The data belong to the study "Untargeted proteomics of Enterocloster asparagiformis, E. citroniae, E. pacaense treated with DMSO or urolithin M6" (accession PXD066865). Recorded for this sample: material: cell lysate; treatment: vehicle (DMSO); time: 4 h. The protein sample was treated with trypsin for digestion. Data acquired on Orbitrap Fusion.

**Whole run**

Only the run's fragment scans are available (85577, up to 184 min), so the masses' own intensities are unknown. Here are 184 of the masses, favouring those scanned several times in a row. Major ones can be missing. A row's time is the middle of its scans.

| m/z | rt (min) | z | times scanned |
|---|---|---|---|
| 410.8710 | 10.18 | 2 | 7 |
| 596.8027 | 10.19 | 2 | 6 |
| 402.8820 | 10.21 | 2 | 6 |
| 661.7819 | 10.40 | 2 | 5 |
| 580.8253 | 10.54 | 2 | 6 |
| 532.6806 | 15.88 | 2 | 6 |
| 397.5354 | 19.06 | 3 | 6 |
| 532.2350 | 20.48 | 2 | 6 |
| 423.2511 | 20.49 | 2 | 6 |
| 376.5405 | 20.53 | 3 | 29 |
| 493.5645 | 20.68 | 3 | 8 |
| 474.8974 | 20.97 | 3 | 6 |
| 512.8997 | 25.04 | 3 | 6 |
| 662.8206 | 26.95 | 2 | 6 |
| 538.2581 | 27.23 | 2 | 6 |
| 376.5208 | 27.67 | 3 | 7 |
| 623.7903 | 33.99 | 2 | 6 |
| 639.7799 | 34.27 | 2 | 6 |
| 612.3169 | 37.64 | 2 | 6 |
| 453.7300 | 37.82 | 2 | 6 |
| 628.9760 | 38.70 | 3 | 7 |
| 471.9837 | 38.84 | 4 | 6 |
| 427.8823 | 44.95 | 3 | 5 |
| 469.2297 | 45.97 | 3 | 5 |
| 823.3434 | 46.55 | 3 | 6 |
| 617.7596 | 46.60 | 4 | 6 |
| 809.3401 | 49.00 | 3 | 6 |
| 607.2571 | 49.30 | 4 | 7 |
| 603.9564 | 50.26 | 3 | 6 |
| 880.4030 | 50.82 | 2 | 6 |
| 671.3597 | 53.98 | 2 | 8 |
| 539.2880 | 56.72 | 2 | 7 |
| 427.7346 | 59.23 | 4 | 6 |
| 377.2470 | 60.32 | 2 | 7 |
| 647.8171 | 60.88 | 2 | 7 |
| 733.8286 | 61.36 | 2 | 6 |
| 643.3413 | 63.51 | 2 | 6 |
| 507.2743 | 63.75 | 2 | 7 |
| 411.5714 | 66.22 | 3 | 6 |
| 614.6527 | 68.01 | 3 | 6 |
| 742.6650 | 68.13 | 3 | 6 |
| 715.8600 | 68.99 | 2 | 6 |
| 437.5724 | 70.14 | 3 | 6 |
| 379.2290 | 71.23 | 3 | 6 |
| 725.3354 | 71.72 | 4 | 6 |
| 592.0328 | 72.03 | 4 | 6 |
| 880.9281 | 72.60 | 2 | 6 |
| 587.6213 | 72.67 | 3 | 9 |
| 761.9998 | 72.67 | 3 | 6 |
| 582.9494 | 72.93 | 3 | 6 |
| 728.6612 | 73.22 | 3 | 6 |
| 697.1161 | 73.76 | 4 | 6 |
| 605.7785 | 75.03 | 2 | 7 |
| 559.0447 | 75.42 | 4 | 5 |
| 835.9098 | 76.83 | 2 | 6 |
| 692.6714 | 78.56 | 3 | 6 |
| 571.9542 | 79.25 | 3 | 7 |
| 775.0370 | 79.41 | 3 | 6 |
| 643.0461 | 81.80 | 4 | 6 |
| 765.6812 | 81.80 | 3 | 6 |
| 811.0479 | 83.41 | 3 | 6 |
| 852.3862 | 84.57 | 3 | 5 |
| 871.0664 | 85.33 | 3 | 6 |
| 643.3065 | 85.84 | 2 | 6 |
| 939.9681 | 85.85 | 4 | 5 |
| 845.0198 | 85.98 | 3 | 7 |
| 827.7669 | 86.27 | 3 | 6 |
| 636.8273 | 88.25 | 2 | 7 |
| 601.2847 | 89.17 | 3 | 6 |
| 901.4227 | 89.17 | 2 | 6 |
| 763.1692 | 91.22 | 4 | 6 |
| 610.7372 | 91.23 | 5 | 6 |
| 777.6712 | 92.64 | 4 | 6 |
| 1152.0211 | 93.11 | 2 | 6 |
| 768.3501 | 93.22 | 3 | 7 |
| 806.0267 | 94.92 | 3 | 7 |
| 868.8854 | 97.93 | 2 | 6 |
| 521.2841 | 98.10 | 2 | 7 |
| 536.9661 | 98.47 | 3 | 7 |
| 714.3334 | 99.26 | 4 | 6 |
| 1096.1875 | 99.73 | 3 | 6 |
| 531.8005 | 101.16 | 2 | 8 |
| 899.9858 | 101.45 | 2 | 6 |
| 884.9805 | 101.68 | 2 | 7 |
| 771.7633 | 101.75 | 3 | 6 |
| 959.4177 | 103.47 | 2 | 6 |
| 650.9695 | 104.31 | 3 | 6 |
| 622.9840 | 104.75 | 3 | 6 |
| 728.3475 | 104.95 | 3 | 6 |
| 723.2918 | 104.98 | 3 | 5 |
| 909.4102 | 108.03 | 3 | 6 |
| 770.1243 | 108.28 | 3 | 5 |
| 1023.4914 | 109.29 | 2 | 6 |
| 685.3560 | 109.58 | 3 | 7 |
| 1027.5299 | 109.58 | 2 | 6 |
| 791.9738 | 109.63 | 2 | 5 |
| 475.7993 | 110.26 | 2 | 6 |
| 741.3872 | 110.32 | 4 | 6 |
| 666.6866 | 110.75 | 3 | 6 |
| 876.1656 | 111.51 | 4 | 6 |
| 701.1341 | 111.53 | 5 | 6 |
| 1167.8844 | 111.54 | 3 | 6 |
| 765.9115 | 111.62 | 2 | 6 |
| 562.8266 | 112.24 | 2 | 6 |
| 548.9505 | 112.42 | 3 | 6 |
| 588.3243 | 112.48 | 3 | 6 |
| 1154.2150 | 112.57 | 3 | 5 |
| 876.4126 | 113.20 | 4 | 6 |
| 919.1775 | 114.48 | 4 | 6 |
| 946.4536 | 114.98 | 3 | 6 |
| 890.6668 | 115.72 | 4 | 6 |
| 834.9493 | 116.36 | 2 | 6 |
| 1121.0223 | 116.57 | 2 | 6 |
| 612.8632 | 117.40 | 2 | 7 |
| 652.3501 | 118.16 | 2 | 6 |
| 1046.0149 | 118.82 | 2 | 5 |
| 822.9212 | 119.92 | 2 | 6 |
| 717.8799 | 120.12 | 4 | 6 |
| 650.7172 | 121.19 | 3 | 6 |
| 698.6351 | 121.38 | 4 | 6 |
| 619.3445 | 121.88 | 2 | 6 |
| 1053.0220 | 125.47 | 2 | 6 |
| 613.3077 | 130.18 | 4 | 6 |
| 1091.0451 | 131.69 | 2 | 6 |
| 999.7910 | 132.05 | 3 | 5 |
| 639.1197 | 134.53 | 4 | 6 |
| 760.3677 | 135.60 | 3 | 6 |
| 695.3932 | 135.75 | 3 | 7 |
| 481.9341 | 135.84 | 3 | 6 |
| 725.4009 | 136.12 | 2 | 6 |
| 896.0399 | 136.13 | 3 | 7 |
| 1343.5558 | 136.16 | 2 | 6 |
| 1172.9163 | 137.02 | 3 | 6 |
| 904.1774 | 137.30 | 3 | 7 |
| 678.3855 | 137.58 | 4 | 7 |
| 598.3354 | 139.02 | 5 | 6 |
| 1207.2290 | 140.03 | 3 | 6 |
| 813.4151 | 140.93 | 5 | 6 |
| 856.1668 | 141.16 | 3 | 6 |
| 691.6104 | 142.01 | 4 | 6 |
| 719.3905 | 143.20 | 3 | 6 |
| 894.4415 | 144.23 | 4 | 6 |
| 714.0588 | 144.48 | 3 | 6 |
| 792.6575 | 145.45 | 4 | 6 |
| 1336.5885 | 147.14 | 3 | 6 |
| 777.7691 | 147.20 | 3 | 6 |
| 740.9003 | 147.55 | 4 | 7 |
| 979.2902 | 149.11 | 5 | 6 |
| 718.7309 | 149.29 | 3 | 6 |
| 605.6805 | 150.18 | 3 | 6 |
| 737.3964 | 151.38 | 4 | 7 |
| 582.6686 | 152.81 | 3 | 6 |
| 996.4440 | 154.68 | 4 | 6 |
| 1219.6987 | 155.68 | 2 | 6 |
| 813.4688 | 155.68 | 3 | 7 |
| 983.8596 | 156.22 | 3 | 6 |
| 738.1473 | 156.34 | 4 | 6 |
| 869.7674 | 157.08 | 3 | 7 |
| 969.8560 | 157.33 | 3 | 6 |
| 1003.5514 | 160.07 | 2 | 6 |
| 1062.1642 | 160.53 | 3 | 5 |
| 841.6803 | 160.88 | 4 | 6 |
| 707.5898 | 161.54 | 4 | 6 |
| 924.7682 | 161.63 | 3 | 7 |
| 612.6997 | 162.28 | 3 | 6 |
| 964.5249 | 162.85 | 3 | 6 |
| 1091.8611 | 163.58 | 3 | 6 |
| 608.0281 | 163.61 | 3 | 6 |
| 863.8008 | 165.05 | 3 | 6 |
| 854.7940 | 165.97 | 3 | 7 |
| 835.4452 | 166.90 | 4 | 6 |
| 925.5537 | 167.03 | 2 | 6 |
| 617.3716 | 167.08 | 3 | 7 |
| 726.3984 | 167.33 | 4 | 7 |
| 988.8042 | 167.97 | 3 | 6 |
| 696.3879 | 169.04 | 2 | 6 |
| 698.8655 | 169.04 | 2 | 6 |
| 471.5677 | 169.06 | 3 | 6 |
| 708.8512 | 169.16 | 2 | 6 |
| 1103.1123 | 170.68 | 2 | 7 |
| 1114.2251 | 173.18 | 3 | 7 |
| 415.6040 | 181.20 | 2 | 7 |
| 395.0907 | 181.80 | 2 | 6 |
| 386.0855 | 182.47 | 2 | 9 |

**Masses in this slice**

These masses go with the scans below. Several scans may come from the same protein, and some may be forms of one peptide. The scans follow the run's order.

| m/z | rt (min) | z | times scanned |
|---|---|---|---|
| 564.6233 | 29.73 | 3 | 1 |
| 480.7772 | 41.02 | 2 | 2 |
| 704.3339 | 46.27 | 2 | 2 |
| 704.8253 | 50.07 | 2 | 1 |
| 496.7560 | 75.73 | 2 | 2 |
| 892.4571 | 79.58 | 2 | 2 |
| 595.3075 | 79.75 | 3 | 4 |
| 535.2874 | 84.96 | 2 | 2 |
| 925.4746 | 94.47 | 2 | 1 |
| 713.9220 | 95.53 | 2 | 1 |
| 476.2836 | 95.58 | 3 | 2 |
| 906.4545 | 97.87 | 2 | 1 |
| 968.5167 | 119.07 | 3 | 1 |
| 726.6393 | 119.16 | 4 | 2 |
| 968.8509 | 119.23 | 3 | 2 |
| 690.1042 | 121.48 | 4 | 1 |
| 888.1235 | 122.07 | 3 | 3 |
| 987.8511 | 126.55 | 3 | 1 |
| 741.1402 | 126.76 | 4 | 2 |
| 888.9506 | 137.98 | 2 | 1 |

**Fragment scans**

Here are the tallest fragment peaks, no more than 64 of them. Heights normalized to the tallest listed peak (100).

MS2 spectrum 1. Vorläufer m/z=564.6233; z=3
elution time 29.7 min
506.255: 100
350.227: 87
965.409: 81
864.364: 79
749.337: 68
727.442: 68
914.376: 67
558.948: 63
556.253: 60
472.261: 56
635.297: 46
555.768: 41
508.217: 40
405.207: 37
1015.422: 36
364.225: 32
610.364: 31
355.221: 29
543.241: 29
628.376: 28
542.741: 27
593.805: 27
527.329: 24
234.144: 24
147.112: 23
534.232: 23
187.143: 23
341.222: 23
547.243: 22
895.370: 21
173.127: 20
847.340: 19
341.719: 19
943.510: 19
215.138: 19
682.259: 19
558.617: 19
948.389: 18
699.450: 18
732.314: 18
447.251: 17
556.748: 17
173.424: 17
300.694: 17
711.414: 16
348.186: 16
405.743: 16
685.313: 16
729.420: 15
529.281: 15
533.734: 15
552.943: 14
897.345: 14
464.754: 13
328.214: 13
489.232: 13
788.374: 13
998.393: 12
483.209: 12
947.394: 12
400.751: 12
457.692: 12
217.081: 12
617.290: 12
Ion assignments: y1 +K at 147.112 | y2 +S at 234.144 | y3 +N at 348.186 | y4 +G at 405.207 | y5 +T at 506.255 | y6 +E at 635.297 | y7 +N at 749.337 | y8 +D at 864.364 | y9 +T at 965.409 | y9 2+ at 483.209 | b4 at 527.329 | b5 +T at 628.376 | b6 +V at 727.442 | b6 2+ at 364.225 | b8 +TD at 943.510 | b8 2+ at 472.261 | b9 2+ +N at 529.281 | b10 2+ +E at 593.805 | y5-NH3 at 489.232 | y6-H2O at 617.290 | y7-NH3 at 732.314 | y8-NH3 at 847.340 | y9-H2O at 947.394 | y9-NH3 at 948.389 | b5-H2O at 610.364 | b6-H2O 2+ at 355.221 | b7-H2O 2+ at 405.743 | a6 at 699.450 | parent-H2O 3+ at 558.617 | parent-NH3 3+ at 558.948 | internal IT-CO at 187.143 | internal IT at 215.138 | internal TD at 217.081
Candidate sequences:
1. KREITVTDNETGNSK	99%
Protein: DNA-directed RNA polymerase subunit beta' (rpoC, A0AA41K4W1, Enterocloster citroniae)

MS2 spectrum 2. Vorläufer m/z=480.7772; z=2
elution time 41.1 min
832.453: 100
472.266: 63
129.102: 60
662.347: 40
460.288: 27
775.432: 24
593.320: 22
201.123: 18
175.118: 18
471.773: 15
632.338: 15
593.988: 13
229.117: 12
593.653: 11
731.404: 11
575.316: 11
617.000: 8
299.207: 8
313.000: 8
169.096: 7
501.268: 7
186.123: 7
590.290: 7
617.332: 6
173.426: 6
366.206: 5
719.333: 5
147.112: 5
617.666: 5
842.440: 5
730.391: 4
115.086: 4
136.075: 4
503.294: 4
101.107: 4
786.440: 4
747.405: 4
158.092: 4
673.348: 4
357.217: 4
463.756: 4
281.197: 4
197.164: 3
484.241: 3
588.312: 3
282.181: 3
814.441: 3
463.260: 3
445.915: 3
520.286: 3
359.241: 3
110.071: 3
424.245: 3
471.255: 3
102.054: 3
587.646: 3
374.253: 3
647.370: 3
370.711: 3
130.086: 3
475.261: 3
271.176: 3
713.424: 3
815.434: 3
Ion assignments: y1 +R at 175.118 | y3 +AL at 359.241 | y4 +T at 460.288 | y5 +D at 575.316 | y6 +S at 662.347 | y7 +L at 775.432 | y8 +G at 832.453 | b2 +KG at 186.123 | b3 +L at 299.207 | b5 +SD at 501.268 | b7 +TA at 673.348 | b8 +L at 786.440 | y1-NH3 at 158.092 | y2-NH3 at 271.176 | y8-H2O at 814.441 | y8-NH3 at 815.434 | b2-NH3 at 169.096 | b3-H2O at 281.197 | b3-NH3 at 282.181 | b5-NH3 at 484.241 | a1 at 101.107 | parent-H2O 2+ at 471.773 | parent-NH3 2+ at 472.266 | internal LS at 201.123
Candidate sequences:
1. KGLSDTALR	99%
Protein: DNA-directed RNA polymerase subunit beta' (rpoC, A0AA41K4W1, Enterocloster citroniae)

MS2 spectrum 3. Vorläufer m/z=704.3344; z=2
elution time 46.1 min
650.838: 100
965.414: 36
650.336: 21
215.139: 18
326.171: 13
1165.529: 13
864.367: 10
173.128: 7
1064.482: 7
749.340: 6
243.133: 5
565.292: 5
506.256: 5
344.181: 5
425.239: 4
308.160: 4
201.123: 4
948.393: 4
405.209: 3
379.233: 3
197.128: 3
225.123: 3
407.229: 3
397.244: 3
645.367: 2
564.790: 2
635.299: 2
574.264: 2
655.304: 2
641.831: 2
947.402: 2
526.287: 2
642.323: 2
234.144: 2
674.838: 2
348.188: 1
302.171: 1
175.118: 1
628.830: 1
Against scan 1, this peptide measures about 284.19 Da lighter. Recurring here: that scan's y2, y3, y4, y5, y6, y7, y8 and y9. Shifted by that mass: scan 1's b4 to 243.133 (b2 here), b5 to 344.181 (b3 here).
Ion assignments: y2 +SK at 234.144 | y3 +N at 348.188 | y4 +G at 405.209 | y5 +T at 506.256 | y6 +E at 635.299 | y7 +N at 749.340 | y8 +D at 864.367 | y9 +T at 965.414 | y10 +V at 1064.482 | y11 +T at 1165.529 | b2 +EI at 243.133 | b3 +T at 344.181 | y9-H2O at 947.402 | y9-NH3 at 948.393 | y11-H2O 2+ at 574.264 | b2-H2O at 225.123 | b3-H2O at 326.171 | b4-H2O at 425.239 | b5-H2O at 526.287 | a2 at 215.139 | internal TV-CO at 173.128 | internal TV at 201.123 | internal TVT at 302.171
Candidate sequences:
1. EITVTDNETGNSK	99%
Protein: DNA-directed RNA polymerase subunit beta' (rpoC, A0AA41K4W1, Enterocloster citroniae)

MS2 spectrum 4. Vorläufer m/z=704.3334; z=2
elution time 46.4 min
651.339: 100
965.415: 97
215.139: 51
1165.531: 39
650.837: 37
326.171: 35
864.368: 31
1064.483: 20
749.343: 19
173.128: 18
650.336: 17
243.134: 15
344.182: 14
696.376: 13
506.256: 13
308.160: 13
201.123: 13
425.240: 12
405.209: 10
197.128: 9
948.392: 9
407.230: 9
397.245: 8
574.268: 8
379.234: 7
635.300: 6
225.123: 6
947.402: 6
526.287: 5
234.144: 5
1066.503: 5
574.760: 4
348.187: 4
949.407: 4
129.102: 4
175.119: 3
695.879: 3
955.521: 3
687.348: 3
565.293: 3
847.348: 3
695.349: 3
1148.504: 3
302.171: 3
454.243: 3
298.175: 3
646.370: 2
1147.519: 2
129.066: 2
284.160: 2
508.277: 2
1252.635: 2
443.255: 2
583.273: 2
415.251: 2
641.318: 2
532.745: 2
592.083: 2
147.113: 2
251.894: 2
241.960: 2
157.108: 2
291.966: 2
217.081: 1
Same precursor as scan 3 and at about the same time. The peaks in common include scan 3's y4, y5, y6, y7, y8, y9, y10 and y11.
Ion assignments: y1 +K at 147.113 | y2 +S at 234.144 | y3 +N at 348.187 | y4 +G at 405.209 | y5 +T at 506.256 | y6 +E at 635.300 | y7 +N at 749.343 | y8 +D at 864.368 | y9 +T at 965.415 | y10 +V at 1064.483 | y10 2+ at 532.745 | y11 +T at 1165.531 | y11 2+ at 583.273 | b2 +EI at 243.134 | b3 +T at 344.182 | y1-H2O at 129.102 | y8-NH3 at 847.348 | y9-H2O at 947.402 | y9-NH3 at 948.392 | y11-H2O at 1147.519 | y11-NH3 at 1148.504 | y11-H2O 2+ at 574.268 | y11-NH3 2+ at 574.760 | b2-H2O at 225.123 | b3-H2O at 326.171 | b4-H2O at 425.240 | b5-H2O at 526.287 | b6-H2O at 641.318 | a2 at 215.139 | internal TV-CO at 173.128 | internal TV at 201.123 | internal TD at 217.081 | internal TVT-H2O at 284.160 | internal TVT at 302.171
Candidate sequences:
1. EITVTDNETGNSK	99%
Protein: DNA-directed RNA polymerase subunit beta' (rpoC, A0AA41K4W1, Enterocloster citroniae)

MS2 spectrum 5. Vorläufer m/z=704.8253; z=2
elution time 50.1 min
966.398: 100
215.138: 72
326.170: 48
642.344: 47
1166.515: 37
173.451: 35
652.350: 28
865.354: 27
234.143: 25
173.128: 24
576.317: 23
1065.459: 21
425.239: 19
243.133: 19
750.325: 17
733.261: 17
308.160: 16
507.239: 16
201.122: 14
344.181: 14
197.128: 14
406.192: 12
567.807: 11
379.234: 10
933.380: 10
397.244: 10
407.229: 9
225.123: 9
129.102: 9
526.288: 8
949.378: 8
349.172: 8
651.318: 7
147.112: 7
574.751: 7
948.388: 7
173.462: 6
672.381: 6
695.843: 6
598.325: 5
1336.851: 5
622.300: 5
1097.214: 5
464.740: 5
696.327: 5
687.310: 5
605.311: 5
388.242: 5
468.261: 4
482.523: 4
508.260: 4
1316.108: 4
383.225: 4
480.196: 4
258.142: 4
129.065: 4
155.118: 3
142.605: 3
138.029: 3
Compared with scan 3, the neutral mass is about 0.98 Da heavier. Shared peaks include that scan's b2, b3 and y2. Moved by the same mass: that scan's y3 to 349.172, y4 to 406.192, y5 to 507.239, y7 to 750.325, y8 to 865.354.
Ion assignments: y1 +K at 147.112 | y2 +S at 234.143 | y3 +N[Deamidated] at 349.172 | y4 +G at 406.192 | y5 +T at 507.239 | y7 +NE at 750.325 | y8 +D at 865.354 | y9 +T at 966.398 | y10 +V at 1065.459 | y11 +T at 1166.515 | b2 +EI at 243.133 | b3 +T at 344.181 | y1-H2O at 129.102 | y9-H2O at 948.388 | y9-NH3 at 949.378 | y11-H2O 2+ at 574.751 | b2-H2O at 225.123 | b3-H2O at 326.170 | b4-H2O at 425.239 | b5-H2O at 526.288 | a2 at 215.138 | internal TV-CO at 173.128 | internal TV at 201.122
Candidate sequences:
1. EITVTDNETGN[Deamidated]SK	99%
Protein: DNA-directed RNA polymerase subunit beta' (rpoC, A0AA41K4W1, Enterocloster citroniae)

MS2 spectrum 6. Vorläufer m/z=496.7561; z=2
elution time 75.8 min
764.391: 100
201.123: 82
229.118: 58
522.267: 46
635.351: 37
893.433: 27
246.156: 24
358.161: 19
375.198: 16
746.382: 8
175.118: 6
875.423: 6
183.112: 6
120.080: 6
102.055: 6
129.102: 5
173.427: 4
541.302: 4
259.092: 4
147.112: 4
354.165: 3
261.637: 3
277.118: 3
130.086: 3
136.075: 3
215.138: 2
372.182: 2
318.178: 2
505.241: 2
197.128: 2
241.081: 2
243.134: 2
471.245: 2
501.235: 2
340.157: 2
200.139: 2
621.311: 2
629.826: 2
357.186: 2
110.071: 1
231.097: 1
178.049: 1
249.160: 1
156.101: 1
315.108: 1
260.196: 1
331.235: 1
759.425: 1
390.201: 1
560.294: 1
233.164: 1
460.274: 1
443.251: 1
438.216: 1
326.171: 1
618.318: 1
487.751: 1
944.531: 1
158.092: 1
Ion assignments: y1 +R at 175.118 | y2 +A at 246.156 | y3 +E at 375.198 | y4 +F at 522.267 | y4 2+ at 261.637 | y5 +L at 635.351 | y5 2+ at 318.178 | y6 +E at 764.391 | y7 +E at 893.433 | b2 +VE at 229.118 | b3 +E at 358.161 | b4 +L at 471.245 | b5 +F at 618.318 | y1-NH3 at 158.092 | y3-H2O at 357.186 | y4-NH3 at 505.241 | y6-H2O at 746.382 | y7-H2O at 875.423 | y7-H2O 2+ at 438.216 | a2 at 201.123 | a4 at 443.251 | parent-H2O 2+ at 487.751 | internal EL-CO at 215.138 | internal EE-CO at 231.097 | internal EE-H2O at 241.081 | internal EL at 243.134 | internal EE at 259.092 | internal FE at 277.118 | internal ELF at 390.201 | E immonium at 102.055 | F immonium at 120.080
Candidate sequences:
1. VEELFEAR	99%
Protein: DNA-directed RNA polymerase subunit beta' (rpoC, A0AA41K4W1, Enterocloster citroniae)

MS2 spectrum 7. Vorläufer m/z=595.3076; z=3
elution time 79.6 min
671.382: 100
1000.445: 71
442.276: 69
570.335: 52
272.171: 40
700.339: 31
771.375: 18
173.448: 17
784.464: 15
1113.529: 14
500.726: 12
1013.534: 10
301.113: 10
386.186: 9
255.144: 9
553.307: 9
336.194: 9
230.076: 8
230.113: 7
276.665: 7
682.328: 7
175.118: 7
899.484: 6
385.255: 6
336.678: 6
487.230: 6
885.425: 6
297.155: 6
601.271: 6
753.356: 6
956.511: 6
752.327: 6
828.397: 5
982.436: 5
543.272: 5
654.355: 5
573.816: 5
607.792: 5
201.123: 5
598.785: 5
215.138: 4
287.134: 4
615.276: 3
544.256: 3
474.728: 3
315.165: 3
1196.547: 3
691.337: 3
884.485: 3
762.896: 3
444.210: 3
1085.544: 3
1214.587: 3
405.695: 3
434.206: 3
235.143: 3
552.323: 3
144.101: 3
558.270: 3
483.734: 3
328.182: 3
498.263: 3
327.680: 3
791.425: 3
Ion assignments: y1 +R at 175.118 | y2 +P at 272.171 | y3 +L at 385.255 | y4 +G at 442.276 | y5 +Q at 570.335 | y6 +T at 671.382 | y6 2+ at 336.194 | y7 +I at 784.464 | y8 +D at 899.484 | y9 +G at 956.511 | y10 +G at 1013.534 | b3 +TFH at 386.186 | b4 +T at 487.230 | b5 +G at 544.256 | b6 +G at 601.271 | b7 +V at 700.339 | b8 +A at 771.375 | b9 +G at 828.397 | b10 +G at 885.425 | b11 +D at 1000.445 | b11 2+ at 500.726 | b12 +I at 1113.529 | b13 +T at 1214.587 | b13 2+ at 607.792 | y2-NH3 at 255.144 | y5-NH3 at 553.307 | y6-NH3 at 654.355 | y6-NH3 2+ at 327.680 | y10-H2O 2+ at 498.263 | b7-H2O at 682.328 | b9-H2O 2+ at 405.695 | b10-H2O 2+ at 434.206 | b11-H2O at 982.436 | b13-H2O 2+ at 598.785 | internal IT at 215.138 | internal GGD at 230.076 | internal TQ at 230.113 | internal TQG at 287.134 | internal AGGD at 301.113 | internal TGGV at 315.165
Candidate sequences:
1. TFHTGGVAGGDITQGLPR	99%
Protein: DNA-directed RNA polymerase subunit beta' (rpoC, A0AA41K4W1, Enterocloster citroniae)

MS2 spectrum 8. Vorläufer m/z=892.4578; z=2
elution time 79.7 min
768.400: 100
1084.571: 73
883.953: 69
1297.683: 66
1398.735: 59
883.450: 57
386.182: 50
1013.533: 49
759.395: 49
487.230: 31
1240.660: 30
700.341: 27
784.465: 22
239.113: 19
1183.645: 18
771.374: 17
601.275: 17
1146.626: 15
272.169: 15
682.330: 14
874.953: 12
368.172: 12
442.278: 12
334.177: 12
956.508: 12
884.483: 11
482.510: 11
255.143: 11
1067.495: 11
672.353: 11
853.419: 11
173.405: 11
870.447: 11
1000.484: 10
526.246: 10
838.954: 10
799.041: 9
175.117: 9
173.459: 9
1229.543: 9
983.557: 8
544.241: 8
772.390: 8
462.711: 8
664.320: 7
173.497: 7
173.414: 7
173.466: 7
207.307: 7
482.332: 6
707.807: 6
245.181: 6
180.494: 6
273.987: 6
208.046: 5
The same neutral mass as scan 7, at another charge and at about the same time. Shared peaks include that scan's b7, b8, y1, y2, y4, y7, y9 and y10.
Ion assignments: y1 +R at 175.117 | y2 +P at 272.169 | y4 +GL at 442.278 | y7 +ITQ at 784.465 | y9 +GD at 956.508 | y10 +G at 1013.533 | y11 +A at 1084.571 | y12 +V at 1183.645 | y13 +G at 1240.660 | y14 +G at 1297.683 | y15 +T at 1398.735 | y16 2+ +H at 768.400 | b3 +TFH at 386.182 | b4 +T at 487.230 | b5 +G at 544.241 | b6 +G at 601.275 | b7 +V at 700.341 | b8 +A at 771.374 | y2-NH3 at 255.143 | y16-H2O 2+ at 759.395 | b3-H2O at 368.172 | b5-H2O at 526.246 | b7-H2O at 682.330 | parent-H2O 2+ at 883.450 | parent-NH3 2+ at 883.953 | internal HT at 239.113
Candidate sequences:
1. TFHTGGVAGGDITQGLPR	99%
Protein: DNA-directed RNA polymerase subunit beta' (rpoC, A0AA41K4W1, Enterocloster citroniae)

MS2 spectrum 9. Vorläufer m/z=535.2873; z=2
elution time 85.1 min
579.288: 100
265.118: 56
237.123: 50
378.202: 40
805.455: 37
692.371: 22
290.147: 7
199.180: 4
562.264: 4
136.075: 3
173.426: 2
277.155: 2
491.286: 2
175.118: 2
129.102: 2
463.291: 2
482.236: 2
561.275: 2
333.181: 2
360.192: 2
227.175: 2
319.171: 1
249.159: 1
Ion assignments: y1 +R at 175.118 | y3 +GS at 319.171 | y4 +Y at 482.236 | y5 +P at 579.288 | y5 2+ at 290.147 | y6 +I at 692.371 | y7 +L at 805.455 | b2 +TY at 265.118 | b3 +L at 378.202 | b4 +I at 491.286 | y5-H2O at 561.275 | y5-NH3 at 562.264 | b3-H2O at 360.192 | a2 at 237.123 | a4 at 463.291 | internal LI-CO at 199.180 | internal LI at 227.175 | internal YL-CO at 249.159 | internal YL at 277.155 | Y immonium at 136.075
Candidate sequences:
1. TYLIPYGSR	99%
Protein: DNA-directed RNA polymerase subunit beta' (rpoC, A0AA41K4W1, Enterocloster citroniae)

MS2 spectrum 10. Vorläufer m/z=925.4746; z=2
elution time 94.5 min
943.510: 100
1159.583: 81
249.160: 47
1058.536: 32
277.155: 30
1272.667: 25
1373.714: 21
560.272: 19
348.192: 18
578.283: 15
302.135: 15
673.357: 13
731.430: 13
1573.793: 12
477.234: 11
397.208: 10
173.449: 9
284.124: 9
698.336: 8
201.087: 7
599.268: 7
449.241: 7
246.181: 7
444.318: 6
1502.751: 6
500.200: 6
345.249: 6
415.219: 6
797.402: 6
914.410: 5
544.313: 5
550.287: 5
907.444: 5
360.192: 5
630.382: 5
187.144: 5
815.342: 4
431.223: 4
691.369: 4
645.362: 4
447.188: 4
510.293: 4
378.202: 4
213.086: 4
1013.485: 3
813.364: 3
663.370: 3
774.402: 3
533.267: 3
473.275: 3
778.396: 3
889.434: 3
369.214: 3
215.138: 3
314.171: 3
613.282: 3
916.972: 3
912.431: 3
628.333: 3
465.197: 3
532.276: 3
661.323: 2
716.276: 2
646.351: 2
Ion assignments: y2 +VK at 246.181 | y3 +V at 345.249 | y4 +V at 444.318 | y6 +GE at 630.382 | y7 +T at 731.430 | y9 +PD at 943.510 | y10 +D at 1058.536 | y11 +T at 1159.583 | y12 +I at 1272.667 | y13 +T at 1373.714 | y14 +E at 1502.751 | y15 +A at 1573.793 | b2 +YI at 277.155 | b3 +A at 348.192 | b4 +E at 477.234 | b5 +T at 578.283 | b6 +I at 691.369 | b8 +TD at 907.444 | y8-NH3 2+ at 415.219 | y15-H2O 2+ at 778.396 | b5-H2O at 560.272 | b6-H2O at 673.357 | b7-H2O at 774.402 | b8-H2O at 889.434 | a2 at 249.160 | a4 at 449.241 | a5 at 550.287 | a6 at 663.370 | internal TI-CO at 187.144 | internal AE at 201.087 | internal DP at 213.086 | internal TI at 215.138 | internal AET-H2O at 284.124 | internal AET at 302.135 | internal IAE at 314.171 | internal PDTGE at 500.200 | internal PDTGEV at 599.268
Candidate sequences:
1. YIAETITDPDTGEVVVK	99%
Protein: DNA-directed RNA polymerase subunit beta' (rpoC, A0AA41K4W1, Enterocloster citroniae)

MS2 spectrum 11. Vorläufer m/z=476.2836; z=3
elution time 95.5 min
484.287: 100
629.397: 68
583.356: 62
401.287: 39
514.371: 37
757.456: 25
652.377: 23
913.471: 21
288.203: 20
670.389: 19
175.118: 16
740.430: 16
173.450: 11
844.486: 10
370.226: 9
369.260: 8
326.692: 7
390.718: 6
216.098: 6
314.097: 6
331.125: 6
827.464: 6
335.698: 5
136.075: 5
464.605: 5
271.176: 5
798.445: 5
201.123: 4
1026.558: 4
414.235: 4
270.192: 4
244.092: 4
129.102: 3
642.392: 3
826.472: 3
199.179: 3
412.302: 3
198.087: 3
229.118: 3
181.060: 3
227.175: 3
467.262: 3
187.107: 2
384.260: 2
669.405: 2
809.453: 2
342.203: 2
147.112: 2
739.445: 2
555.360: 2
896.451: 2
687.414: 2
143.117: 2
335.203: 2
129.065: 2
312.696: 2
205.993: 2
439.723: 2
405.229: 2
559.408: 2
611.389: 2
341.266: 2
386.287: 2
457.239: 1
Ion assignments: y1 +R at 175.118 | y2 +I at 288.203 | y3 +I at 401.287 | y4 +L at 514.371 | y5 +D at 629.397 | y6 +Q at 757.456 | y7 +S at 844.486 | b2 +RL at 270.192 | b3 +V at 369.260 | b4 +D at 484.287 | b5 +V at 583.356 | b6 +S at 670.389 | b6 2+ at 335.698 | b7 +Q at 798.445 | b8 +D at 913.471 | b8 2+ at 457.239 | b9 +L at 1026.558 | y2-NH3 at 271.176 | y3-NH3 at 384.260 | y5-H2O at 611.389 | y6-H2O at 739.445 | y6-NH3 at 740.430 | y6-H2O 2+ at 370.226 | y7-H2O at 826.472 | y7-NH3 at 827.464 | y7-NH3 2+ at 414.235 | b4-NH3 at 467.262 | b6-H2O at 652.377 | b6-H2O 2+ at 326.692 | b7-H2O 2+ at 390.718 | b8-NH3 at 896.451 | a3 at 341.266 | a5 at 555.360 | a6 at 642.392 | internal VS at 187.107 | internal SQ-H2O at 198.087 | internal LI-CO at 199.179 | internal DL-CO at 201.123 | internal SQ at 216.098 | internal LI at 227.175 | internal DL at 229.118 | internal QD at 244.092 | internal SQD at 331.125 | internal DLI at 342.203
Candidate sequences:
1. RLVDVSQDLIIR	99%
Protein: DNA-directed RNA polymerase subunit beta' (rpoC, A0AA41K4W1, Enterocloster citroniae)

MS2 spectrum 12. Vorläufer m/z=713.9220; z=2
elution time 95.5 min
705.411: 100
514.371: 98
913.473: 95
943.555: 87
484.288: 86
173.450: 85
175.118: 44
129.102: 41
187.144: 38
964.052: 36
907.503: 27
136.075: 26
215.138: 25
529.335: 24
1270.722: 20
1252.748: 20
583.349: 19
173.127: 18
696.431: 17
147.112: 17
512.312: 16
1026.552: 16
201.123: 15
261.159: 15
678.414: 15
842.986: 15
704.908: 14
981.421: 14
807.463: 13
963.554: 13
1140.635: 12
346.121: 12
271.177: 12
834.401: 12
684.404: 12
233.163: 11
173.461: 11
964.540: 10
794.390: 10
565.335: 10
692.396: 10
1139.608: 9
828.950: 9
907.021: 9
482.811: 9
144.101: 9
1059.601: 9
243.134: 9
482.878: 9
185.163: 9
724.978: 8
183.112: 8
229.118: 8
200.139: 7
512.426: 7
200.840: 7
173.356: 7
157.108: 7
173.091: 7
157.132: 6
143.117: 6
The same neutral mass as scan 11, at another charge and at about the same time. Shared peaks include scan 11's b4, b5, b8, b9, y1 and y4.
Ion assignments: y1 +R at 175.118 | y4 +LII at 514.371 | y8 at 943.555 | y11 +LVD at 1270.722 | b4 at 484.288 | b5 +V at 583.349 | b8 +SQD at 913.473 | b9 +L at 1026.552 | y1-H2O at 157.108 | y2-NH3 at 271.177 | y10-NH3 at 1140.635 | b5-H2O at 565.335 | parent-H2O 2+ at 704.908 | parent-NH3 2+ at 705.411 | internal DL-CO at 201.123 | internal DL at 229.118
Candidate sequences:
1. RLVDVSQDLIIR	99%
Protein: DNA-directed RNA polymerase subunit beta' (rpoC, A0AA41K4W1, Enterocloster citroniae)

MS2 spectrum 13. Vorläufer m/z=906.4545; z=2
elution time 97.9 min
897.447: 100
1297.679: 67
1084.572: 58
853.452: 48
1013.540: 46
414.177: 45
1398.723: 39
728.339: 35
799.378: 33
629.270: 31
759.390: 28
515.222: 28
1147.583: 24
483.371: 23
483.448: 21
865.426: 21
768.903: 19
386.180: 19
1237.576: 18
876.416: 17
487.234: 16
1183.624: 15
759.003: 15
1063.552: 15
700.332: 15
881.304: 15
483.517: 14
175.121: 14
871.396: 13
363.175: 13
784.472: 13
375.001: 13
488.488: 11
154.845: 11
Ion assignments: y1 +R at 175.121 | y7 at 784.472 | y10 +GGD at 1013.540 | y11 +A at 1084.572 | y12 +V at 1183.624 | y14 +GG at 1297.679 | y15 +T at 1398.723 | b3 +[Formyl]-TFH at 414.177 | b4 +T at 515.222 | b6 +GG at 629.270 | b7 +V at 728.339 | b8 +A at 799.378 | y16-H2O 2+ at 759.390 | a3 at 386.180 | a4 at 487.234 | parent-H2O 2+ at 897.447
Candidate sequences:
1. [Formyl]-TFHTGGVAGGDITQGLPR	35%
Protein: DNA-directed RNA polymerase subunit beta' (rpoC, A0AA41K4W1, Enterocloster citroniae), if the peptide is right

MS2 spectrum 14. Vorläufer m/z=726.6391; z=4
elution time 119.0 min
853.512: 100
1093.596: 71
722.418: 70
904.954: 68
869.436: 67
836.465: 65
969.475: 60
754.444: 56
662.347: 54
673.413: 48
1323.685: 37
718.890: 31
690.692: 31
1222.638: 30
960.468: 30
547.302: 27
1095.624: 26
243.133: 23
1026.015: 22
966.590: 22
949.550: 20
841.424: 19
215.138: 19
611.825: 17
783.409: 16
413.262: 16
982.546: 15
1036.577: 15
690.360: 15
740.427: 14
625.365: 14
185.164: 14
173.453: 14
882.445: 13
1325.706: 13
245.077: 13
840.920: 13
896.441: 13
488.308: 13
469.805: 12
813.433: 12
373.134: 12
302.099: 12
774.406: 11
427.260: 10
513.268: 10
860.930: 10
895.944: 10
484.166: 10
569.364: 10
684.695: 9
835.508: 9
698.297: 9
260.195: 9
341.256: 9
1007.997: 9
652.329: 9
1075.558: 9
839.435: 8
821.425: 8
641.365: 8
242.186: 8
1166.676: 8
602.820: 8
Ion assignments: y2 +LK at 260.195 | y4 +DI at 488.308 | y5 +H at 625.365 | y6 +P at 722.418 | y7 +N at 836.465 | y8 +I at 949.550 | y9 +S at 1036.577 | y10 +G at 1093.596 | y10 2+ at 547.302 | y11 +E at 1222.638 | y11 2+ at 611.825 | y12 +T at 1323.685 | y12 2+ at 662.347 | y13 2+ +L at 718.890 | y14 2+ +E at 783.409 | y15 2+ +D at 840.920 | y16 2+ +G at 869.436 | y17 2+ +A at 904.954 | y18 2+ +E at 969.475 | y19 2+ +L at 1026.015 | y20 2+ +V at 1075.558 | b2 +IK at 242.186 | b3 +V at 341.256 | b5 +LD at 569.364 | b7 +GQ at 754.444 | b8 +V at 853.512 | b8 2+ at 427.260 | b9 +L at 966.590 | b11 +EA at 1166.676 | y11-H2O 2+ at 602.820 | y14-H2O 2+ at 774.406 | y17-H2O 2+ at 895.944 | y17-NH3 2+ at 896.441 | y18-H2O 2+ at 960.468 | b8-H2O at 835.508 | internal LT at 215.138 | internal LE at 243.133 | internal DE at 245.077 | internal GDE at 302.099 | internal EAGD at 373.134 | y15 2+ 13C at 841.424
Candidate sequences:
1. IKVLDGQVLEAGDELTEGSINPHDILK	99%
Protein: DNA-directed RNA polymerase subunit beta' (rpoC, A0AA41K4W1, Enterocloster citroniae)

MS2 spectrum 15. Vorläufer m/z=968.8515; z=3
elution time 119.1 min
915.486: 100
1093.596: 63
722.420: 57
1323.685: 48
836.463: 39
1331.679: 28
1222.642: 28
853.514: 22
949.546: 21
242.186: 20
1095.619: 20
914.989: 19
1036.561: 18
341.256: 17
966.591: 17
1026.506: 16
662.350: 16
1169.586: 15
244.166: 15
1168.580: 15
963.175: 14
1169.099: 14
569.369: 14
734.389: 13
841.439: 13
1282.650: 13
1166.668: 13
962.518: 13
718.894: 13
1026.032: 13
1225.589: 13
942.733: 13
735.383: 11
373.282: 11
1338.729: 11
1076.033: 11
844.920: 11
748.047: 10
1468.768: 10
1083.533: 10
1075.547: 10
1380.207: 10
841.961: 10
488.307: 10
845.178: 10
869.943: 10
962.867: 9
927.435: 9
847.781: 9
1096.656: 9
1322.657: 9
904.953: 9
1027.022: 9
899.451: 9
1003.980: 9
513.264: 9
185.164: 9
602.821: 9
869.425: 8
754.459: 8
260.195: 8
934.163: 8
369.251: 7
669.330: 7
Ion assignments: y2 +LK at 260.195 | y3 +I at 373.282 | y4 +D at 488.307 | y6 +PH at 722.420 | y7 +N at 836.463 | y8 +I at 949.546 | y9 +S at 1036.561 | y10 +G at 1093.596 | y11 +E at 1222.642 | y12 +T at 1323.685 | y12 2+ at 662.350 | y13 2+ +L at 718.894 | y16 2+ +GDE at 869.425 | y17 2+ +A at 904.953 | y19 2+ +LE at 1026.032 | y20 2+ +V at 1075.547 | y23 2+ +DGQ at 1225.589 | y25 2+ +VL at 1331.679 | b2 +IK at 242.186 | b3 +V at 341.256 | b5 +LD at 569.369 | b7 +GQ at 754.459 | b8 +V at 853.514 | b9 +L at 966.591 | b11 +EA at 1166.668 | b13 +GD at 1338.729 | b14 2+ +E at 734.389 | b16 2+ +LT at 841.439 | b25 2+ at 1322.657 | y11-H2O 2+ at 602.821 | parent-H2O 3+ at 962.518
Candidate sequences:
1. IKVLDGQVLEAGDELTEGSINPHDILK as its M+1 isotope	99%
Protein: DNA-directed RNA polymerase subunit beta' (rpoC, A0AA41K4W1, Enterocloster citroniae)

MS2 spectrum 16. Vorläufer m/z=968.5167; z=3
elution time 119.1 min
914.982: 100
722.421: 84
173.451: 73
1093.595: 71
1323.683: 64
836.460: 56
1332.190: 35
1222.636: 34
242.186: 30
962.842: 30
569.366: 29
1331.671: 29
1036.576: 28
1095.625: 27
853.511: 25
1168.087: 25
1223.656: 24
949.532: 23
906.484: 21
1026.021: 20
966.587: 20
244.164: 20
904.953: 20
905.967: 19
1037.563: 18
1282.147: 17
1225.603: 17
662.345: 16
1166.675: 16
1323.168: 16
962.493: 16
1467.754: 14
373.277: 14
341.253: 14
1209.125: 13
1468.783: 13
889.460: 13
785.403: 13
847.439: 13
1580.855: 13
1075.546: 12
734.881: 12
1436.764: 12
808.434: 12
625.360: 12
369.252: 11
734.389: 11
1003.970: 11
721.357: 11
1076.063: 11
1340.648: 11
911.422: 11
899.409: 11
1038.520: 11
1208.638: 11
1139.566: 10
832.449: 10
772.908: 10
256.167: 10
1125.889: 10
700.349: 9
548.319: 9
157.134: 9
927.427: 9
Same neutral mass as scan 14, in a different charge state and at about the same time. The peaks in common include scan 14's y9, y10, y11, y12, y12 2+, y17 2+, y19 2+ and y20 2+.
Ion assignments: y3 +ILK at 373.277 | y5 +HD at 625.360 | y6 +P at 722.421 | y7 +N at 836.460 | y8 +I at 949.532 | y9 +S at 1036.576 | y10 +G at 1093.595 | y11 +E at 1222.636 | y12 +T at 1323.683 | y12 2+ at 662.345 | y13 +L at 1436.764 | y17 2+ at 904.953 | y19 2+ +LE at 1026.021 | y20 2+ +V at 1075.546 | y21 2+ +Q at 1139.566 | y22 2+ +G at 1168.087 | y23 2+ +D at 1225.603 | y24 2+ +L at 1282.147 | y25 2+ +V at 1331.671 | b2 +IK at 242.186 | b3 +V at 341.253 | b5 +LD at 569.366 | b8 +GQV at 853.511 | b9 +L at 966.587 | b10 +E at 1095.625 | b10 2+ at 548.319 | b11 +A at 1166.675 | b14 +GDE at 1467.754 | b14 2+ at 734.389 | b15 +L at 1580.855 | b17 2+ +TE at 905.967 | b23 2+ at 1208.638 | y25-NH3 2+ at 1323.168 | b16-H2O 2+ at 832.449 | parent-NH3 3+ at 962.842
Candidate sequences:
1. IKVLDGQVLEAGDELTEGSINPHDILK	99%
Protein: DNA-directed RNA polymerase subunit beta' (rpoC, A0AA41K4W1, Enterocloster citroniae)

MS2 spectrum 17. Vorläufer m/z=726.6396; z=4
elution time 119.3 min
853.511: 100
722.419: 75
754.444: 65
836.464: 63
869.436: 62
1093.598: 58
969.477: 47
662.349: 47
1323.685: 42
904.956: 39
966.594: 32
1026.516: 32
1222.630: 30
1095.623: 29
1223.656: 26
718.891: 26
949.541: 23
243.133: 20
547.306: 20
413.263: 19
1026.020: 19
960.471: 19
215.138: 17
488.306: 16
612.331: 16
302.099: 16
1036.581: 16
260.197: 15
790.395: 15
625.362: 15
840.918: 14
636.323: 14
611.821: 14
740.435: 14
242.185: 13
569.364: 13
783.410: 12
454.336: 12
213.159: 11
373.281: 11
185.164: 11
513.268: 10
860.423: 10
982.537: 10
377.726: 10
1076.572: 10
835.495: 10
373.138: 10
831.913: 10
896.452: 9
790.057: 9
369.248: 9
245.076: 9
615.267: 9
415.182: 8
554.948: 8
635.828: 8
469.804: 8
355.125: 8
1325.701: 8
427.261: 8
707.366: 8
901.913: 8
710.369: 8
Same neutral mass as scan 16, in a different charge state and at about the same time. Recurring here: that scan's y8, y9, y10, y11, y12, y12 2+, y17 2+ and y19 2+.
Ion assignments: y2 +LK at 260.197 | y3 +I at 373.281 | y4 +D at 488.306 | y5 +H at 625.362 | y6 +P at 722.419 | y7 +N at 836.464 | y8 +I at 949.541 | y9 +S at 1036.581 | y10 +G at 1093.598 | y10 2+ at 547.306 | y11 +E at 1222.630 | y11 2+ at 611.821 | y12 +T at 1323.685 | y12 2+ at 662.349 | y13 2+ +L at 718.891 | y14 2+ +E at 783.410 | y15 2+ +D at 840.918 | y16 2+ +G at 869.436 | y17 2+ +A at 904.956 | y18 2+ +E at 969.477 | y19 2+ +L at 1026.020 | b2 +IK at 242.185 | b4 +VL at 454.336 | b5 +D at 569.364 | b7 +GQ at 754.444 | b7 2+ at 377.726 | b8 +V at 853.511 | b8 2+ at 427.261 | b9 +L at 966.594 | b10 +E at 1095.623 | y10-NH3 at 1076.572 | y13-NH3 2+ at 710.369 | y15-H2O 2+ at 831.913 | y16-H2O 2+ at 860.423 | y17-NH3 2+ at 896.452 | y18-H2O 2+ at 960.471 | b8-H2O at 835.495 | internal VL-CO at 185.164 | internal VL at 213.159 | internal LT at 215.138 | internal LE at 243.133 | internal DE at 245.076 | internal GDE at 302.099 | internal EAGD at 373.138 | internal GDEL at 415.182 | y19 2+ 13C at 1026.516
Candidate sequences:
1. IKVLDGQVLEAGDELTEGSINPHDILK	99%
Protein: DNA-directed RNA polymerase subunit beta' (rpoC, A0AA41K4W1, Enterocloster citroniae)

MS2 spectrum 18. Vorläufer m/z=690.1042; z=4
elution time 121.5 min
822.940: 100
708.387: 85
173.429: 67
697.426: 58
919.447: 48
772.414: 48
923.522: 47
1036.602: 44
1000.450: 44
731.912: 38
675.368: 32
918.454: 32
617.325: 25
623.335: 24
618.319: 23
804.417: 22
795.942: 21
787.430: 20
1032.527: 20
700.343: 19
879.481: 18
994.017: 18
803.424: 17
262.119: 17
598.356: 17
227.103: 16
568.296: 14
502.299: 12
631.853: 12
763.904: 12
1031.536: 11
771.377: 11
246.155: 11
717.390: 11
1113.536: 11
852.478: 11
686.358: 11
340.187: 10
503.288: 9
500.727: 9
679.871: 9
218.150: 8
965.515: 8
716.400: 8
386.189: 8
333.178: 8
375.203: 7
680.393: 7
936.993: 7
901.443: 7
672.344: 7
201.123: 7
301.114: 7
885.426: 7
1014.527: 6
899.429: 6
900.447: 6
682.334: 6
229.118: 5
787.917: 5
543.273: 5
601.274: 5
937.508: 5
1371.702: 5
Compared with scan 8, this peptide measures about 973.49 Da heavier. The peaks in common include scan 8's b3, b6, b7 and b8.
Ion assignments: y2 +AR at 246.155 | y3 +E at 375.203 | y10 2+ at 623.335 | y11 2+ +L at 679.871 | y12 2+ +G at 708.387 | y13 2+ +Q at 772.414 | y14 2+ +T at 822.940 | y15 2+ +I at 879.481 | y16 2+ +D at 936.993 | y17 2+ +G at 965.515 | y18 2+ +G at 994.017 | b3 +TFH at 386.189 | b6 +TGG at 601.274 | b7 +V at 700.343 | b8 +A at 771.377 | b10 +GG at 885.426 | b11 +D at 1000.450 | b11 2+ at 500.727 | b12 +I at 1113.536 | y5-NH3 at 618.319 | y13-NH3 2+ at 763.904 | b7-H2O at 682.334 | a7 at 672.344 | internal AGGD at 301.114
Candidate sequences:
1. TFHTGGVAGGDITQGLPRVEELFEAR	99%
Protein: DNA-directed RNA polymerase subunit beta' (rpoC, A0AA41K4W1, Enterocloster citroniae)
Likely co-fragmented peptide: KIEQVVPEIIDSVDGLNAK, charge 3, m/z 689.72; its peaks: y2 at 218.150 | y5 at 502.299 | b5 at 598.356 | y6 at 617.325 | b6 at 697.426 | y8 at 803.424 | y9 at 918.454 | b8 at 923.522 | y10 at 1031.536 | b9 at 1036.602

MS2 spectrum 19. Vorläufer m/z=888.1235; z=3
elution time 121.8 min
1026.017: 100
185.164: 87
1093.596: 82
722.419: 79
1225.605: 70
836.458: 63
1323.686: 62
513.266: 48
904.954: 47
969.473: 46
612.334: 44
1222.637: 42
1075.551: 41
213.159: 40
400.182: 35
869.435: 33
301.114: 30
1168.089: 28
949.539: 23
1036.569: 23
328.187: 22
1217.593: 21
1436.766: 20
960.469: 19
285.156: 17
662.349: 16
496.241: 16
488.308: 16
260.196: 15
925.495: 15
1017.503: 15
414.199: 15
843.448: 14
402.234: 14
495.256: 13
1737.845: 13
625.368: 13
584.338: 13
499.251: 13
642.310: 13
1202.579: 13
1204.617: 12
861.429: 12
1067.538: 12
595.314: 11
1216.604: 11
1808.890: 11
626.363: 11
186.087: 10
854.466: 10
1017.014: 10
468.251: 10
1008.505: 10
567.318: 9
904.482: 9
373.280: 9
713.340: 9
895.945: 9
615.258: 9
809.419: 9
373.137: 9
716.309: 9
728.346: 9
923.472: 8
Against scan 14, this peptide measures about 241.18 Da lighter. The peaks in common include scan 14's y11, y12, y12 2+, y16 2+, y17 2+, y18 2+, y19 2+ and y20 2+. Shifted by that mass: scan 14's b5 to 328.187 (b3 here), b7 to 513.266 (b5 here), b8 to 612.334 (b6 here), b11 to 925.495 (b9 here).
Ion assignments: y2 +LK at 260.196 | y3 +I at 373.280 | y4 +D at 488.308 | y5 +H at 625.368 | y6 +P at 722.419 | y7 +N at 836.458 | y8 +I at 949.539 | y9 +S at 1036.569 | y10 +G at 1093.596 | y11 +E at 1222.637 | y12 +T at 1323.686 | y12 2+ at 662.349 | y13 +L at 1436.766 | y16 +GDE at 1737.845 | y16 2+ at 869.435 | y17 +A at 1808.890 | y17 2+ at 904.954 | y18 2+ +E at 969.473 | y19 2+ +L at 1026.017 | y20 2+ +V at 1075.551 | y22 2+ +GQ at 1168.089 | y23 2+ +D at 1225.605 | b2 +VL at 213.159 | b3 +D at 328.187 | b5 +GQ at 513.266 | b6 +V at 612.334 | b8 +LE at 854.466 | b9 +A at 925.495 | y11-H2O at 1204.617 | y17-H2O 2+ at 895.945 | y18-H2O 2+ at 960.469 | y19-H2O 2+ at 1017.014 | y19-NH3 2+ at 1017.503 | y23-H2O 2+ at 1216.604 | b5-H2O at 495.256 | b5-NH3 at 496.241 | b6-NH3 at 595.314 | a2 at 185.164 | a6 at 584.338 | internal GQ at 186.087 | internal GQV at 285.156 | internal DGQ at 301.114 | internal EAGD at 373.137 | internal DGQV at 400.182 | internal LDGQ at 414.199
Candidate sequences:
1. VLDGQVLEAGDELTEGSINPHDILK	99%
Protein: DNA-directed RNA polymerase subunit beta' (rpoC, A0AA41K4W1, Enterocloster citroniae)

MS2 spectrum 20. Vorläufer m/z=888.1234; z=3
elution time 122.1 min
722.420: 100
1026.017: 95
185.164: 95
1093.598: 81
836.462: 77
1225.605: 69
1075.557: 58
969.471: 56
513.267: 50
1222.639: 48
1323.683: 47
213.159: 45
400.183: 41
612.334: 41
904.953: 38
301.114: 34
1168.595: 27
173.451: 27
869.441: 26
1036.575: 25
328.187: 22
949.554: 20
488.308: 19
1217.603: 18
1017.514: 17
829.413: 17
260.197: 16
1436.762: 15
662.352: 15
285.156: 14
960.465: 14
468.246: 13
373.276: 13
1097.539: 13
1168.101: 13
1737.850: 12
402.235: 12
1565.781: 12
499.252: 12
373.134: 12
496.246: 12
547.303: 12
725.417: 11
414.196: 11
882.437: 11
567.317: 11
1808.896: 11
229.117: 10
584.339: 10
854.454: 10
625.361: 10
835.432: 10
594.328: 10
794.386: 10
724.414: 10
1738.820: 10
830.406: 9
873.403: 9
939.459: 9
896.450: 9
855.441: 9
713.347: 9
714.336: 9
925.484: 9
The same precursor as scan 19 and at about the same time. Shared peaks include that scan's y16 2+, y17, y17 2+, y18 2+, y19 2+, y20 2+, y22 2+ and y23 2+.
Ion assignments: y2 +LK at 260.197 | y3 +I at 373.276 | y4 +D at 488.308 | y5 +H at 625.361 | y6 +P at 722.420 | y7 +N at 836.462 | y8 +I at 949.554 | y9 +S at 1036.575 | y10 +G at 1093.598 | y10 2+ at 547.303 | y11 +E at 1222.639 | y12 +T at 1323.683 | y12 2+ at 662.352 | y13 +L at 1436.762 | y16 +GDE at 1737.850 | y16 2+ at 869.441 | y17 +A at 1808.896 | y17 2+ at 904.953 | y18 2+ +E at 969.471 | y19 2+ +L at 1026.017 | y20 2+ +V at 1075.557 | y22 2+ +GQ at 1168.101 | y23 2+ +D at 1225.605 | b2 +VL at 213.159 | b3 +D at 328.187 | b5 +GQ at 513.267 | b6 +V at 612.334 | b7 +L at 725.417 | b8 +E at 854.454 | b9 +A at 925.484 | b11 +GD at 1097.539 | y17-NH3 2+ at 896.450 | y18-H2O 2+ at 960.465 | y19-NH3 2+ at 1017.514 | b5-NH3 at 496.246 | b6-H2O at 594.328 | a2 at 185.164 | a6 at 584.339 | parent-NH3 3+ at 882.437 | internal LD at 229.117 | internal GQV at 285.156 | internal DGQ at 301.114 | internal EAGD at 373.134 | internal DGQV at 400.183 | internal LDGQ at 414.196 | y22 2+ 13C at 1168.595
Candidate sequences:
1. VLDGQVLEAGDELTEGSINPHDILK	99%
Protein: DNA-directed RNA polymerase subunit beta' (rpoC, A0AA41K4W1, Enterocloster citroniae)

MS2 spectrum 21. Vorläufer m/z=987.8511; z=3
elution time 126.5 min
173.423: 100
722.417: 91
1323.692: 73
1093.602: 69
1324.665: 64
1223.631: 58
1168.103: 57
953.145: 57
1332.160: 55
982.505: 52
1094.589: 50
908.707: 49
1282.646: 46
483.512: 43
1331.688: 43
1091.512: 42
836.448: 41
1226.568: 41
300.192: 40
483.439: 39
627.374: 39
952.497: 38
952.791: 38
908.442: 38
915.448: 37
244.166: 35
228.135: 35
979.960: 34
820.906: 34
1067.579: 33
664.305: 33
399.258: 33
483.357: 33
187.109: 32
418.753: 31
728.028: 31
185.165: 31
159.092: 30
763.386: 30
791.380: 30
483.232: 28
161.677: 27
Ion assignments: y6 at 722.417 | y7 +N at 836.448 | y10 +GSI at 1093.602 | y12 +TE at 1323.692 | y22 2+ at 1168.103 | y25 2+ +VLD at 1331.688 | b2 +IK[Carboxymethyl] at 300.192 | b3 +V at 399.258 | b5 +LD at 627.374 | b14 2+ at 763.386
Candidate sequences:
1. IK[Carboxymethyl]VLDGQVLEAGDELTEGSINPHDILK	40%
Protein: DNA-directed RNA polymerase subunit beta' (rpoC, A0AA41K4W1, Enterocloster citroniae), if the peptide is right

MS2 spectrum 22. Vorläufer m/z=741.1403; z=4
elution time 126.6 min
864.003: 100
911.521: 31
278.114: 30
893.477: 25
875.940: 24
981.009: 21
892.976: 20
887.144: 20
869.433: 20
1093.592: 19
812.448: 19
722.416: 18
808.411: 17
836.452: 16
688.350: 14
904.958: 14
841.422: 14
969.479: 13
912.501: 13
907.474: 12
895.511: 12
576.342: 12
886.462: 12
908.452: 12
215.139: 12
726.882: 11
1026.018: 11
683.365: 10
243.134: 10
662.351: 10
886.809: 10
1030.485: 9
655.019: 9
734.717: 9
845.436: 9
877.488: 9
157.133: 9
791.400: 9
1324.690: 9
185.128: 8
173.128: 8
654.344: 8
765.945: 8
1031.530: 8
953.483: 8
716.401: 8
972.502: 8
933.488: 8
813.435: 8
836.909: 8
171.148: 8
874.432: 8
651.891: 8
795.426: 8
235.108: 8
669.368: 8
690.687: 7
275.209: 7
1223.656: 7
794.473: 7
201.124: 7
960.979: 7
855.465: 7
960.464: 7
Ion assignments: -
Candidate sequences: unidentified

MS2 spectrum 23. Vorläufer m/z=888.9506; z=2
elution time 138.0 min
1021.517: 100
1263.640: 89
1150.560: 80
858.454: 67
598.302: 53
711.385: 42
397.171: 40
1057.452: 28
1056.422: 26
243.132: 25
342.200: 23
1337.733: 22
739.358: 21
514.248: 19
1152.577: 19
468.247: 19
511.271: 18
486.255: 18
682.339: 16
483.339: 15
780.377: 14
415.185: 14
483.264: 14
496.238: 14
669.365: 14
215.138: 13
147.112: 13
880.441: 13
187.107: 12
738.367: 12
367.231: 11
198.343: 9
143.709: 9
Ion assignments: y5 at 511.271 | y6 +S at 598.302 | y7 +I at 711.385 | y8 +F at 858.454 | y9 +Y at 1021.517 | y10 +E at 1150.560 | y11 +L at 1263.640 | b4 at 415.185 | b5 +V at 514.248 | b4-H2O at 397.171 | b5-H2O at 496.238 | b7-H2O at 738.367 | a5 at 486.255 | internal LE-CO at 215.138 | internal LE at 243.132 | internal VLE at 342.200
Candidate sequences:
1. EGLDVLEYFISAHGAR	99%
Protein: DNA-directed RNA polymerase subunit beta' (rpoC, A0AA41K4W1, Enterocloster citroniae)

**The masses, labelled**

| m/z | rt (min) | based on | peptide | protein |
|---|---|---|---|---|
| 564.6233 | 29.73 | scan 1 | KREITVTDNETGNSK | rpoC |
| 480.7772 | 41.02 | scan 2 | KGLSDTALR | rpoC |
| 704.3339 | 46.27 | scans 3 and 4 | EITVTDNETGNSK | rpoC |
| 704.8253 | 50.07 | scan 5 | EITVTDNETGN[Deamidated]SK | rpoC |
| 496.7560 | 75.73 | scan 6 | VEELFEAR | rpoC |
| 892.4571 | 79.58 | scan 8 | TFHTGGVAGGDITQGLPR | rpoC |
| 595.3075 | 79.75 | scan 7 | TFHTGGVAGGDITQGLPR | rpoC |
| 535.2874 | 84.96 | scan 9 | TYLIPYGSR | rpoC |
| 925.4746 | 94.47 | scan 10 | YIAETITDPDTGEVVVK | rpoC |
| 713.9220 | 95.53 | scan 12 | RLVDVSQDLIIR | rpoC |
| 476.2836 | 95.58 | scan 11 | RLVDVSQDLIIR | rpoC |
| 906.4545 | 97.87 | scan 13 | [Formyl]-TFHTGGVAGGDITQGLPR (only a guess) | rpoC, if the peptide is right |
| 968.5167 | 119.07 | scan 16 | IKVLDGQVLEAGDELTEGSINPHDILK | rpoC |
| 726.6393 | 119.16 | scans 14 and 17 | IKVLDGQVLEAGDELTEGSINPHDILK | rpoC |
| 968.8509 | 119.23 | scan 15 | IKVLDGQVLEAGDELTEGSINPHDILK as its M+1 isotope | rpoC |
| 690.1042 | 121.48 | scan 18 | TFHTGGVAGGDITQGLPRVEELFEAR | rpoC |
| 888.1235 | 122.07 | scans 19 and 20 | VLDGQVLEAGDELTEGSINPHDILK | rpoC |
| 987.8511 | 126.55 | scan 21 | IK[Carboxymethyl]VLDGQVLEAGDELTEGSINPHDILK (only a guess) | rpoC, if the peptide is right |
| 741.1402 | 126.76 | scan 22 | unassigned | - |
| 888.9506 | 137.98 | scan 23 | EGLDVLEYFISAHGAR | rpoC |

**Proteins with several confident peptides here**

- Scans 1, 2, 3, 4, 5, 6, 7, 8, 9, 10, 11, 12, 14, 15, 16, 17, 18, 19, 20 and 23: 12 peptides of DNA-directed RNA polymerase subunit beta' (rpoC, A0AA41K4W1, Enterocloster citroniae). These scans cover residues 754-778, 788-799, 835-851, 930-955 and 978-1028 of its 1231 residues. Scans 13 and 21 may belong here too.